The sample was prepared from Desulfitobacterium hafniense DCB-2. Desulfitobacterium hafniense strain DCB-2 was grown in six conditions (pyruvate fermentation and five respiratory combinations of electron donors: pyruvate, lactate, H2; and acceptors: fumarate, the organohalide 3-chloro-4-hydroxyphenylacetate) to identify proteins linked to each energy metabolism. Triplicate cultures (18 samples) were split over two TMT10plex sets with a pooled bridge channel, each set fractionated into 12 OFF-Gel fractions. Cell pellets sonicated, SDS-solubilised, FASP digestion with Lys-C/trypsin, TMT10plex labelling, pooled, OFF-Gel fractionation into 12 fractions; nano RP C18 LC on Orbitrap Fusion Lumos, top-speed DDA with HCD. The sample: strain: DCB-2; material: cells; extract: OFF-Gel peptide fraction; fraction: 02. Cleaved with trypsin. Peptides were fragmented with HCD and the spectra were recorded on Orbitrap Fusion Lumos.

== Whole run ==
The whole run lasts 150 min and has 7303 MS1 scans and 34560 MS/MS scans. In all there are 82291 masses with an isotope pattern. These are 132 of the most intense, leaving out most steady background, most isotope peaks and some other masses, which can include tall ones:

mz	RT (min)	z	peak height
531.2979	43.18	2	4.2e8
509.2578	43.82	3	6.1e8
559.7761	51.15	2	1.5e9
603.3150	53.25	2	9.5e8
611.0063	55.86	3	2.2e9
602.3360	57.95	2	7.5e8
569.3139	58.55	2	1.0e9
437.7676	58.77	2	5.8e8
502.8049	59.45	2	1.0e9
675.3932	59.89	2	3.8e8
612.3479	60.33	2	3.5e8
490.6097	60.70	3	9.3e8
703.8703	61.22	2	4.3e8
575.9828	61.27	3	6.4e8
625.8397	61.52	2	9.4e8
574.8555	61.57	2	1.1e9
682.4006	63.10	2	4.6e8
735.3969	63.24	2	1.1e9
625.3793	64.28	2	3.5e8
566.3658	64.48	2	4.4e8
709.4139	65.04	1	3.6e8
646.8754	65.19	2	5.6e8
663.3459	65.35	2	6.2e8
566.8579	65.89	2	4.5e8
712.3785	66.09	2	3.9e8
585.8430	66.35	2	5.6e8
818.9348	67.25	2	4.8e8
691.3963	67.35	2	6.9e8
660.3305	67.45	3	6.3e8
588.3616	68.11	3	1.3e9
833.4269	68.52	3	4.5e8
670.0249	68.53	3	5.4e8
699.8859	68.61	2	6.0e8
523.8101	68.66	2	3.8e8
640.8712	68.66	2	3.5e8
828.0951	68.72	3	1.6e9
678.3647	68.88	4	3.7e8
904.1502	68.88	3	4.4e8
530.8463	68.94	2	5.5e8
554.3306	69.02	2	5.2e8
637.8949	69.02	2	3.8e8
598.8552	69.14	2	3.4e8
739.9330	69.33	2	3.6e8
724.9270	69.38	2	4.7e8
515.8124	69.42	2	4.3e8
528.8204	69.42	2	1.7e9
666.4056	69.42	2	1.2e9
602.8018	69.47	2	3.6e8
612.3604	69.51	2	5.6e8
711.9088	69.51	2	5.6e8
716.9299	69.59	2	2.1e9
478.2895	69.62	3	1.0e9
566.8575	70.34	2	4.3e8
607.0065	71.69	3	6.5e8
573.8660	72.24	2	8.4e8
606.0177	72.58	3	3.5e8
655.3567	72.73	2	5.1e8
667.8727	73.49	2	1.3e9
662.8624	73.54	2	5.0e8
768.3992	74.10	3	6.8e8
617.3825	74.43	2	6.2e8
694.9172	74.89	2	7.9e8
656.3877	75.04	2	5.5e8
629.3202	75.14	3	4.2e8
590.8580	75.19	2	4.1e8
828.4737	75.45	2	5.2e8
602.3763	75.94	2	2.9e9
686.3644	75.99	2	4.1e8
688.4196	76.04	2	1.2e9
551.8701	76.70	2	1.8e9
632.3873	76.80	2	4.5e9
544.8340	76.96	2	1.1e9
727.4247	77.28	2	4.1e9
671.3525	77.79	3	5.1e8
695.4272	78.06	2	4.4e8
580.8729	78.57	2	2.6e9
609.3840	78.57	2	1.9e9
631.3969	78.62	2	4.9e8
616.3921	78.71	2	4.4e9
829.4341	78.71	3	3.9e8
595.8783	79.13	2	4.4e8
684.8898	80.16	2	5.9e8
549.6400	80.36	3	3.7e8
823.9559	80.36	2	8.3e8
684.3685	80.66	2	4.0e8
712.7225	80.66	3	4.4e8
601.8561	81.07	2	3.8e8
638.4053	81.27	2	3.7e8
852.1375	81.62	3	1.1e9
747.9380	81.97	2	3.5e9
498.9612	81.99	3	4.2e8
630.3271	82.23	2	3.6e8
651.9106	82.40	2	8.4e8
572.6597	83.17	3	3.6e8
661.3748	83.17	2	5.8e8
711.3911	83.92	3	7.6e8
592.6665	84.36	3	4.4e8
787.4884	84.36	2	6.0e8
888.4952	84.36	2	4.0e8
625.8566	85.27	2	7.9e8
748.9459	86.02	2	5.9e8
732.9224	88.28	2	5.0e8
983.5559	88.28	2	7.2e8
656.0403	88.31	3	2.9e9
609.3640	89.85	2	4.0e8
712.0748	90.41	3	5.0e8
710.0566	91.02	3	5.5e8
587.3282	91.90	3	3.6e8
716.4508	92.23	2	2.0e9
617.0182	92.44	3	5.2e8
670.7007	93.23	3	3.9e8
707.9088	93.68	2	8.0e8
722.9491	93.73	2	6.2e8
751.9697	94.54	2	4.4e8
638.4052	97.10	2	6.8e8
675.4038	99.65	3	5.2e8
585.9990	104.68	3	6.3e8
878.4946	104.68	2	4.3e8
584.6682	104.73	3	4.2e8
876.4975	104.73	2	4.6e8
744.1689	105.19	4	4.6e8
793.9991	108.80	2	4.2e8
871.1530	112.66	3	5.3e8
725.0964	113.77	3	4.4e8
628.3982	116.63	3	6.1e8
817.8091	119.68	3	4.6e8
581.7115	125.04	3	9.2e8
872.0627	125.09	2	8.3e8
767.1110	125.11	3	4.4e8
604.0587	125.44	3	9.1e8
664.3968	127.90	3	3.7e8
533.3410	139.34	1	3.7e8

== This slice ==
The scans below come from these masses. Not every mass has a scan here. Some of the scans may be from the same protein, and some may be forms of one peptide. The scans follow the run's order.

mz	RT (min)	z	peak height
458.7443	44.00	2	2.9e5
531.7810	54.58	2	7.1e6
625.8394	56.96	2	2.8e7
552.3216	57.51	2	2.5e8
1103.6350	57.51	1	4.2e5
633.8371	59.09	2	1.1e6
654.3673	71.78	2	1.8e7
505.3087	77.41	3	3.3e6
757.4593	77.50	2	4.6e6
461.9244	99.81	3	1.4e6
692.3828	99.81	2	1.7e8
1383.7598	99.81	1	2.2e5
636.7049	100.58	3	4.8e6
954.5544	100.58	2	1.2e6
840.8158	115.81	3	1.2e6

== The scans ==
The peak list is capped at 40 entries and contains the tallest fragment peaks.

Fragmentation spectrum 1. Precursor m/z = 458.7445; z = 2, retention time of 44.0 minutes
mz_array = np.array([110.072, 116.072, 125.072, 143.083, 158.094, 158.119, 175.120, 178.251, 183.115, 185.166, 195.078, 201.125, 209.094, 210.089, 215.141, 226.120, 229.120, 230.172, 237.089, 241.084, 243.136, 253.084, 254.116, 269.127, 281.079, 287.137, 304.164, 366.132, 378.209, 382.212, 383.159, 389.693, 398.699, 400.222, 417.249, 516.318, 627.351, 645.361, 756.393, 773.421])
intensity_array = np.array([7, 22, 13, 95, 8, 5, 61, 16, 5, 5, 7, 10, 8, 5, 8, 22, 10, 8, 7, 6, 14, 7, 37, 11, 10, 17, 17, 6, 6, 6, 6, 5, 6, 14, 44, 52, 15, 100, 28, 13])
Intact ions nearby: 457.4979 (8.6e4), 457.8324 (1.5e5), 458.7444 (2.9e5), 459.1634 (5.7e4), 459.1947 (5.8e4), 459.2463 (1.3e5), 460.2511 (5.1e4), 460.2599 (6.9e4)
Best hit: (ac)-TQEVLER, confident
Source protein: Polyribonucleotide nucleotidyltransferase (pnp, B8FR00)
Matched peaks:
- 116.072: a1
- 158.094: y1-NH3
- 175.120: y1
- 201.125: internal EV-CO
- 215.141: internal LE-CO
- 229.120: internal EV
- 243.136: internal LE
- 254.116: b2-H2O
- 287.137: y2-NH3
- 304.164: y2
- 378.209: y6-H2O++
- 383.159: b3-H2O
- 400.222: y3-NH3
- 417.249: y3
- 516.318: y4
- 627.351: y5-H2O
- 645.361: y5
- 756.393: y6-NH3
- 773.421: y6

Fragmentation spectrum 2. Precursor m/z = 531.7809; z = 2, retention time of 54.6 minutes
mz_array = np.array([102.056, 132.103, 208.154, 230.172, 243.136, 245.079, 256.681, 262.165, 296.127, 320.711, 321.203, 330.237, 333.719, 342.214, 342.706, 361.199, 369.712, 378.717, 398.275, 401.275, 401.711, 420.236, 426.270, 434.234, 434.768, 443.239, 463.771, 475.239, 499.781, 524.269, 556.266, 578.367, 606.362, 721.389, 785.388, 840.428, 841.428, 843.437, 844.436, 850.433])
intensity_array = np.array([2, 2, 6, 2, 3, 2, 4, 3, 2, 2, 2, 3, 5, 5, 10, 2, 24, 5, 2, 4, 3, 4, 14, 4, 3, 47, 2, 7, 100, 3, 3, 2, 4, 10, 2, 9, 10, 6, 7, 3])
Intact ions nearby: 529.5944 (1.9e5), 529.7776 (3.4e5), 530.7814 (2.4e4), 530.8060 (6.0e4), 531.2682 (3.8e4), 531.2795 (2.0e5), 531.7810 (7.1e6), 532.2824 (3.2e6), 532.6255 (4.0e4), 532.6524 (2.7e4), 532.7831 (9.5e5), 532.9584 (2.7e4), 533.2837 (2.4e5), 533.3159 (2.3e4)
Best hit: (tmt)-GRPM(ox)DEL, possible
Source protein: Major facilitator superfamily MFS_1 (Dhaf_1482, B8FP09), if the peptide is right
Matched peaks:
- 102.056: imm E
- 132.103: y1
- 230.172: intact tag
- 243.136: y2-H2O
- 401.711: b5++
- 426.270: b2-NH3
- 785.388: b5-NH3

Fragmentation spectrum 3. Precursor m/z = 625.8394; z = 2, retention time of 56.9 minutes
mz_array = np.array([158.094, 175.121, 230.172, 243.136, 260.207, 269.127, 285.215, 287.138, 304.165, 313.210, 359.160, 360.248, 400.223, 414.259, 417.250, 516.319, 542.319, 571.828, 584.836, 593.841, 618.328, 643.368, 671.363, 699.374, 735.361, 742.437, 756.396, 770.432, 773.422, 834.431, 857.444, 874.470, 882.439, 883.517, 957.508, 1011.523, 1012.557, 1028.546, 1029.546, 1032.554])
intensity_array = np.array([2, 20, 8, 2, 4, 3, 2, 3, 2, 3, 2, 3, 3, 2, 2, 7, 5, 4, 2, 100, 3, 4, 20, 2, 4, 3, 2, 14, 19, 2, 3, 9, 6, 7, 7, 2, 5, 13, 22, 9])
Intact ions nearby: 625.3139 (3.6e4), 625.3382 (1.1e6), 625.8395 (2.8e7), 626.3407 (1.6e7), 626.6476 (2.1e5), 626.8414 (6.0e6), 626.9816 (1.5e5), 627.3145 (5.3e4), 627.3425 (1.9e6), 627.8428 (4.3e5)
Relative to scan 1, the neutral mass is about 334.19 Da heavier. The peaks in common include that scan's y1, y2, y3, y4 and y6.
Best hit: (tmt)-M(ox)TQEVLER, confident
Source protein: Polyribonucleotide nucleotidyltransferase (pnp, B8FR00)
Matched peaks:
- 158.094: y1-NH3
- 175.121: y1
- 230.172: intact tag
- 287.138: y2-NH3
- 304.165: y2
- 359.160: internal TQE
- 400.223: y3-NH3
- 414.259: b2-CH4SO
- 417.250: y3
- 516.319: y4
- 542.319: b3-CH4SO
- 593.841: precursor-CH4SO++
- 671.363: b4-CH4SO
- 735.361: b4
- 756.396: y6-NH3
- 770.432: b5-CH4SO
- 773.422: y6
- 834.431: b5
- 857.444: y7-NH3
- 874.470: y7
- 883.517: b6-CH4SO
- 1012.557: b7-CH4SO

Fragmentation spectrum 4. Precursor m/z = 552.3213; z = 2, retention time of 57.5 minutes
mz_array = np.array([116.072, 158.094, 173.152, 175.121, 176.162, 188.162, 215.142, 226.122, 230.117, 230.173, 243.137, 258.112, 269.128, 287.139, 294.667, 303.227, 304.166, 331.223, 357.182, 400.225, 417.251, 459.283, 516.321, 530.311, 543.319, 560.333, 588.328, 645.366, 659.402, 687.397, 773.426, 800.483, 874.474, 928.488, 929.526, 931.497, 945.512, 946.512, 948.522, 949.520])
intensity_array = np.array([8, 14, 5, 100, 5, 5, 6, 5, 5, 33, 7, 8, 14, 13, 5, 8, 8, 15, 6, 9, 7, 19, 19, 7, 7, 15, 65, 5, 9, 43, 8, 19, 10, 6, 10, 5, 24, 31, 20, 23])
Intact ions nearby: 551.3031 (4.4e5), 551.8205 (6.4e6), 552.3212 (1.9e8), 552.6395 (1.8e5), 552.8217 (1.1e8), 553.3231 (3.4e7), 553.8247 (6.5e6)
Against scan 1, the neutral mass is about 187.15 Da heavier. Recurring here: that scan's y1, y2, y3, y4, y5 and y6.
Best hit: (tmt)-TQEVLER, confident
Source protein: Polyribonucleotide nucleotidyltransferase (pnp, B8FR00)
Matched peaks:
- 158.094: y1-NH3
- 175.121: y1
- 215.142: internal LE-CO
- 230.117: internal QE-CO
- 230.173: intact tag
- 243.137: internal LE
- 258.112: internal QE
- 287.139: y2-NH3
- 303.227: a1
- 304.166: y2
- 331.223: b1
- 357.182: internal QEV
- 400.225: y3-NH3
- 417.251: y3
- 459.283: b2
- 516.321: y4
- 543.319: precursor-H2O++
- 560.333: a3
- 588.328: b3
- 645.366: y5
- 659.402: a4
- 687.397: b4
- 773.426: y6
- 800.483: b5
- 929.526: b6

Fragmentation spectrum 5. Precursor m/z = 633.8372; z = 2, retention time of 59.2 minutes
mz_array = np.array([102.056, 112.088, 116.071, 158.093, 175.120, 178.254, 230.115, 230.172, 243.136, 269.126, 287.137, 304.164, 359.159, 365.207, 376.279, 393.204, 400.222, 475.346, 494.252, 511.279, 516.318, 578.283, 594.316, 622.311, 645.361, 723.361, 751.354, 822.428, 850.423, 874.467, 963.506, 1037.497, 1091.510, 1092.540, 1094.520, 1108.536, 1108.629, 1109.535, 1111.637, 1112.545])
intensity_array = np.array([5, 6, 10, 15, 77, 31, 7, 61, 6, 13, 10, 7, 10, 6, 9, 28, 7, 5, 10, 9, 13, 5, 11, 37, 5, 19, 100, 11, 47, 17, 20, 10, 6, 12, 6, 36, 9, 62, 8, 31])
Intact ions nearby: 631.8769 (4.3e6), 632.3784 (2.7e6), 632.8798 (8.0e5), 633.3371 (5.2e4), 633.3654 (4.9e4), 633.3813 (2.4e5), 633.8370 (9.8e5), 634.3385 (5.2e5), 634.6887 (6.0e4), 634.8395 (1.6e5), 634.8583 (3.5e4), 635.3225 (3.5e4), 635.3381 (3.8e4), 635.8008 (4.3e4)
Relative to scan 3, this peptide measures about 16.00 Da heavier. The peaks in common include scan 3's y1, y2, y4 and y7. Shifted by that mass: scan 3's b4 to 751.354, b5 to 850.423.
Best hit: (tmt)-M(diox)TQEVLER, probable
Source protein: Polyribonucleotide nucleotidyltransferase (pnp, B8FR00)
Matched peaks:
- 102.056: imm E
- 112.088: imm R-NH3
- 158.093: y1-NH3
- 175.120: y1
- 230.115: internal TQ
- 230.172: intact tag
- 243.136: internal LE
- 287.137: y2-NH3
- 304.164: y2
- 359.159: internal TQE
- 365.207: a1
- 393.204: b1
- 400.222: y3-NH3
- 494.252: b2
- 516.318: y4
- 594.316: a3
- 622.311: b3
- 645.361: y5
- 723.361: a4
- 751.354: b4
- 822.428: a5
- 850.423: b5
- 874.467: y7
- 963.506: b6

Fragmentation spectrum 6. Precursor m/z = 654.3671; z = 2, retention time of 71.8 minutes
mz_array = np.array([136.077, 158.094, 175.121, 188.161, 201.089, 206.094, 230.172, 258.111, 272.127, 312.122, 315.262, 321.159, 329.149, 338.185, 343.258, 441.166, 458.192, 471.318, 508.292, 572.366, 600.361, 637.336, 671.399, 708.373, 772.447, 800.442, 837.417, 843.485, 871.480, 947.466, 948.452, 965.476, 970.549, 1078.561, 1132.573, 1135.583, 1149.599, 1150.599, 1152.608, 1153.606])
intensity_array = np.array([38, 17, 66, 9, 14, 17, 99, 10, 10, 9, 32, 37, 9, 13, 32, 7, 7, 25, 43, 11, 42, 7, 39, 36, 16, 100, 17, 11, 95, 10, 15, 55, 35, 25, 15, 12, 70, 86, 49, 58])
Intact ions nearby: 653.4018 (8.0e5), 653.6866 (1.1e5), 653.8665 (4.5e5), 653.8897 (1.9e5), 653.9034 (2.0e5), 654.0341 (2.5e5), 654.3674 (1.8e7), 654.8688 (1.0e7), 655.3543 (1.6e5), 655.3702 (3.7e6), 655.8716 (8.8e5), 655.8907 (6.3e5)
Best hit: (tmt)-IQEAEAVYR, confident
Source protein: Major facilitator superfamily MFS_1 (Dhaf_1482, B8FP09)
Matched peaks:
- 136.077: imm Y
- 158.094: y1-NH3
- 175.121: y1
- 201.089: internal EA
- 230.172: intact tag
- 258.111: internal QE
- 272.127: internal AEA
- 315.262: a1
- 321.159: y2-NH3
- 329.149: internal QEA
- 338.185: y2
- 343.258: b1
- 458.192: internal QEAE
- 471.318: b2
- 508.292: y4
- 572.366: a3
- 600.361: b3
- 637.336: y5
- 671.399: b4
- 708.373: y6
- 772.447: a5
- 800.442: b5
- 837.417: y7
- 843.485: a6
- 871.480: b6
- 947.466: y8-H2O
- 948.452: y8-NH3
- 965.476: y8
- 970.549: b7

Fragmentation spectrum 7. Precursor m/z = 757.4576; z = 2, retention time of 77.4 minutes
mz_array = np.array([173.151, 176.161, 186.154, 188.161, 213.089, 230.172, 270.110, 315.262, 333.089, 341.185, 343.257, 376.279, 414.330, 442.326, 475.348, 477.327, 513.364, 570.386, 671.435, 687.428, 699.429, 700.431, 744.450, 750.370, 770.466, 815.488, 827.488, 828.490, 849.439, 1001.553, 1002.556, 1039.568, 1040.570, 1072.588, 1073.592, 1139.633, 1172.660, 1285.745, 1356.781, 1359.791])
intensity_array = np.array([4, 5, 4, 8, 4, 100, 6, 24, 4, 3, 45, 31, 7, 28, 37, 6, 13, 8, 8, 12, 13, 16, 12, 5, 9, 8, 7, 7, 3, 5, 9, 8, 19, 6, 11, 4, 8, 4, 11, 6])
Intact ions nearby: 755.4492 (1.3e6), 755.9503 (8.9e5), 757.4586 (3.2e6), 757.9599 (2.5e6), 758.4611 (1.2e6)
Best hit: (tmt)-LVAGEAGPDVK(tmt), confident
Source protein: Major facilitator superfamily MFS_1 (Dhaf_1482, B8FP09)
Matched peaks:
- 213.089: internal PD
- 230.172: intact tag
- 270.110: internal GPD
- 315.262: a1
- 343.257: b1
- 376.279: y1
- 414.330: a2
- 442.326: b2
- 475.348: y2
- 513.364: b3
- 570.386: b4
- 671.435: a5
- 687.428: y4
- 699.429: b5
- 744.450: y5
- 770.466: b6
- 815.488: y6
- 827.488: b7
- 828.490: b7 iso1
- 1001.553: y8
- 1039.568: b9
- 1072.588: y9

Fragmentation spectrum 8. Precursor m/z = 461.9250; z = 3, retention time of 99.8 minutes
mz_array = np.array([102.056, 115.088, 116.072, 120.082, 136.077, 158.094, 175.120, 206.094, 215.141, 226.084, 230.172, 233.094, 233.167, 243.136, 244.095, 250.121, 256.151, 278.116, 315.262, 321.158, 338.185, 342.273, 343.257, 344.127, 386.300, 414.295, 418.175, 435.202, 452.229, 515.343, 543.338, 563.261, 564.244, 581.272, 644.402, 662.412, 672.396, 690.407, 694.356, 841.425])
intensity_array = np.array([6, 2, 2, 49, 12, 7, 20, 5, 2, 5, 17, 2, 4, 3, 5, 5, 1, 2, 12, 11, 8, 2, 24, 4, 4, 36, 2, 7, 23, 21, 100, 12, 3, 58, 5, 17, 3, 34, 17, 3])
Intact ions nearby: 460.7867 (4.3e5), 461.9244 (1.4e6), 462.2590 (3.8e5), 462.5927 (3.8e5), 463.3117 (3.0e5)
Best hit: (tmt)-IAEFIENYR, confident
Source protein: Polyribonucleotide nucleotidyltransferase (pnp, B8FR00)
Matched peaks:
- 102.056: imm E
- 120.082: imm F
- 136.077: imm Y
- 158.094: y1-NH3
- 175.120: y1
- 215.141: internal IE-CO
- 226.084: internal EN-H2O
- 230.172: intact tag
- 243.136: internal IE
- 244.095: internal EN
- 250.121: internal NY-CO
- 278.116: internal NY
- 315.262: a1
- 321.158: y2-NH3
- 338.185: y2
- 343.257: b1
- 386.300: a2
- 414.295: b2
- 435.202: y3-NH3
- 452.229: y3
- 515.343: a3
- 543.338: b3
- 563.261: y4-H2O
- 564.244: y4-NH3
- 581.272: y4
- 662.412: a4
- 672.396: b4-H2O
- 690.407: b4
- 694.356: y5
- 841.425: y6

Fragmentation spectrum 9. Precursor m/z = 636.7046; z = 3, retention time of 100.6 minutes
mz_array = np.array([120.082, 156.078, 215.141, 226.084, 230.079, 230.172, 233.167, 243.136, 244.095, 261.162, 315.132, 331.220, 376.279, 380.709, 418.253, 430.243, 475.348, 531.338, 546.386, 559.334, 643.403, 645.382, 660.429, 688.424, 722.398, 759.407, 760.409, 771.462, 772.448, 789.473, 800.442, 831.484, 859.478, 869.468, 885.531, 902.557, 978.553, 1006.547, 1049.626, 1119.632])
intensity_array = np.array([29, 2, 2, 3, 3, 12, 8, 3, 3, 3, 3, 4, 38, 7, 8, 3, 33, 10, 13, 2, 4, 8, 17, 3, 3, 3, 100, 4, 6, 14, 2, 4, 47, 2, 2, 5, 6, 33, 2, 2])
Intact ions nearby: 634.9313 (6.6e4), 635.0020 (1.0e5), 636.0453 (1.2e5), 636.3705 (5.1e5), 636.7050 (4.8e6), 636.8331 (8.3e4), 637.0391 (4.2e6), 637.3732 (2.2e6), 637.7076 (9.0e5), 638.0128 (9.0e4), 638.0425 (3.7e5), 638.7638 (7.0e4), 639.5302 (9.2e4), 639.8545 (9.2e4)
Best hit: (tmt)-TSLNDVFIENAVK(tmt), confident
Source protein: Uncharacterized protein (Dhaf_3302, B8G2H0)
Matched peaks:
- 120.082: imm F
- 215.141: internal IE-CO
- 226.084: internal EN-H2O
- 230.079: internal ND
- 230.172: intact tag
- 233.167: internal FI-CO
- 243.136: internal IE
- 244.095: internal EN
- 261.162: internal FI
- 315.132: internal ENA
- 331.220: b1
- 376.279: y1
- 418.253: b2
- 475.348: y2
- 531.338: b3
- 546.386: y3
- 643.403: y4-NH3
- 645.382: b4
- 660.429: y4
- 760.409: b5
- 771.462: y5-H2O
- 772.448: y5-NH3
- 789.473: y5
- 831.484: a6
- 859.478: b6
- 885.531: y6-NH3
- 902.557: y6
- 978.553: a7
- 1006.547: b7
- 1049.626: y7
- 1119.632: b8

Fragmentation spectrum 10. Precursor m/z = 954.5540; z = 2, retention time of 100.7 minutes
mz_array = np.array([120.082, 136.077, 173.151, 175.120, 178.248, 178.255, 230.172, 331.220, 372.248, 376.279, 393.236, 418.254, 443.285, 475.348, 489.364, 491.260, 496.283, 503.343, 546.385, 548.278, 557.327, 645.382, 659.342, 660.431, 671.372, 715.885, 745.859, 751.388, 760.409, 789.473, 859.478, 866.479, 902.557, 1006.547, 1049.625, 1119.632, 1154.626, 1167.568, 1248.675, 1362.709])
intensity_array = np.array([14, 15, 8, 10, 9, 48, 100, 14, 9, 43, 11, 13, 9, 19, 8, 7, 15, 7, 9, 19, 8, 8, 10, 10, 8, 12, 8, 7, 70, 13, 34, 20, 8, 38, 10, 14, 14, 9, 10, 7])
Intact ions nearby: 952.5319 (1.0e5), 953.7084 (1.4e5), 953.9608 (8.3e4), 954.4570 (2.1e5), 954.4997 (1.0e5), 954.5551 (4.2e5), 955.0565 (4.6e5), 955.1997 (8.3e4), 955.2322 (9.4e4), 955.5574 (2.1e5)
Same neutral mass as scan 9, in a different charge state and at about the same time. The peaks in common include that scan's b8, y1, y2, y3, y4, y5, y6 and y7.
Best hit: (tmt)-TSLNDVFIENAVK(tmt), confident
Source protein: Uncharacterized protein (Dhaf_3302, B8G2H0)
Matched peaks:
- 120.082: imm F
- 230.172: intact tag
- 331.220: b1
- 376.279: y1
- 418.254: b2
- 475.348: y2
- 503.343: a3
- 546.385: y3
- 645.382: b4
- 660.431: y4
- 760.409: b5
- 789.473: y5
- 859.478: b6
- 902.557: y6
- 1006.547: b7
- 1049.625: y7
- 1119.632: b8
- 1248.675: b9
- 1362.709: b10

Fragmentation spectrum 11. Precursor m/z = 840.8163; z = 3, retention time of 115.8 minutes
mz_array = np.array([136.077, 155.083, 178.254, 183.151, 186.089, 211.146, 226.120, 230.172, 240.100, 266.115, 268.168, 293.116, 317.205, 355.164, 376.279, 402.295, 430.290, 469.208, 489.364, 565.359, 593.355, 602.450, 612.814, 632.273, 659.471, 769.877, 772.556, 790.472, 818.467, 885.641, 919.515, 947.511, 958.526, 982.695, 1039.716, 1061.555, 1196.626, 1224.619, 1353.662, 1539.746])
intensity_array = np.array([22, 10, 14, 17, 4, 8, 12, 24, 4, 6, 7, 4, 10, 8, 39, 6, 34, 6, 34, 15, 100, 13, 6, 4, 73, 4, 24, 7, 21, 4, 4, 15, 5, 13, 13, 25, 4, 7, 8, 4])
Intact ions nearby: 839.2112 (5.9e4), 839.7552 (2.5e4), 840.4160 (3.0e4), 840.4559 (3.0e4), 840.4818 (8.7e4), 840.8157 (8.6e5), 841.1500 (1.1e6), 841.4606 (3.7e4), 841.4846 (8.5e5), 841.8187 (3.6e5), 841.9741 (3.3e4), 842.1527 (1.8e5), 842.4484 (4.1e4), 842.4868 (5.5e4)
Best hit: (tmt)-SLYPQENYEQGPLLGLIK(tmt), confident
Source protein: Uncharacterized protein (Dhaf_3302, B8G2H0)
Matched peaks:
- 136.077: imm Y
- 155.083: internal GP
- 183.151: internal PL-CO
- 186.089: internal QG
- 211.146: internal PL
- 226.120: internal PQ
- 230.172: intact tag
- 268.168: internal GPL
- 293.116: internal YE
- 317.205: b1
- 355.164: internal PQE
- 376.279: y1
- 402.295: a2
- 430.290: b2
- 469.208: internal PQEN
- 489.364: y2
- 565.359: a3
- 593.355: b3
- 602.450: y3
- 632.273: internal PQENY
- 659.471: y4
- 772.556: y5
- 790.472: a5
- 818.467: b5
- 885.641: y6
- 919.515: a6
- 947.511: b6
- 982.695: y7
- 1039.716: y8
- 1061.555: b7
- 1196.626: a8
- 1224.619: b8
- 1353.662: b9

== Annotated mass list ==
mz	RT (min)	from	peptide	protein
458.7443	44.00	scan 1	(ac)-TQEVLER	pnp
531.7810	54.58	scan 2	(tmt)-GRPM(ox)DEL (only a guess)	Major facilitator superfamily MFS_1 (B8FP09), if the peptide is right
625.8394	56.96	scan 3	(tmt)-M(ox)TQEVLER	pnp
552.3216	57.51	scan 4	(tmt)-TQEVLER	pnp
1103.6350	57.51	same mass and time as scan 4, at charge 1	(tmt)-TQEVLER	pnp
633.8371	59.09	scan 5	(tmt)-M(diox)TQEVLER	pnp
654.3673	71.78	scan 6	(tmt)-IQEAEAVYR	Major facilitator superfamily MFS_1 (B8FP09)
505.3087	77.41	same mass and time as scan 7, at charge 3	(tmt)-LVAGEAGPDVK(tmt)	Major facilitator superfamily MFS_1 (B8FP09)
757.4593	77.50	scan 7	(tmt)-LVAGEAGPDVK(tmt)	Major facilitator superfamily MFS_1 (B8FP09)
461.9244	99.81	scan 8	(tmt)-IAEFIENYR	pnp
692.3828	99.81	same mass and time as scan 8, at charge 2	(tmt)-IAEFIENYR	pnp
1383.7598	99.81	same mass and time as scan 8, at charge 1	(tmt)-IAEFIENYR	pnp
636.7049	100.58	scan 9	(tmt)-TSLNDVFIENAVK(tmt)	Uncharacterized protein (B8G2H0)
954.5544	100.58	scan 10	(tmt)-TSLNDVFIENAVK(tmt)	Uncharacterized protein (B8G2H0)
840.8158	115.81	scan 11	(tmt)-SLYPQENYEQGPLLGLIK(tmt)	Uncharacterized protein (B8G2H0)

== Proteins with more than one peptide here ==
- Scans 1, 3, 4, 5 and 8: 3 peptides of Polyribonucleotide nucleotidyltransferase (pnp, B8FR00). These scans cover residues 1-8 and 216-224 of its 723 residues.
- Scans 6 and 7: 2 peptides of Major facilitator superfamily MFS_1 (Dhaf_1482, B8FP09). These scans cover residues 205-224 of its 451 residues. Scan 2 may belong here too.
- Scans 9, 10 and 11: 2 peptides of Uncharacterized protein (Dhaf_3302, B8G2H0). These scans cover residues 102-114 and 168-185 of its 192 residues.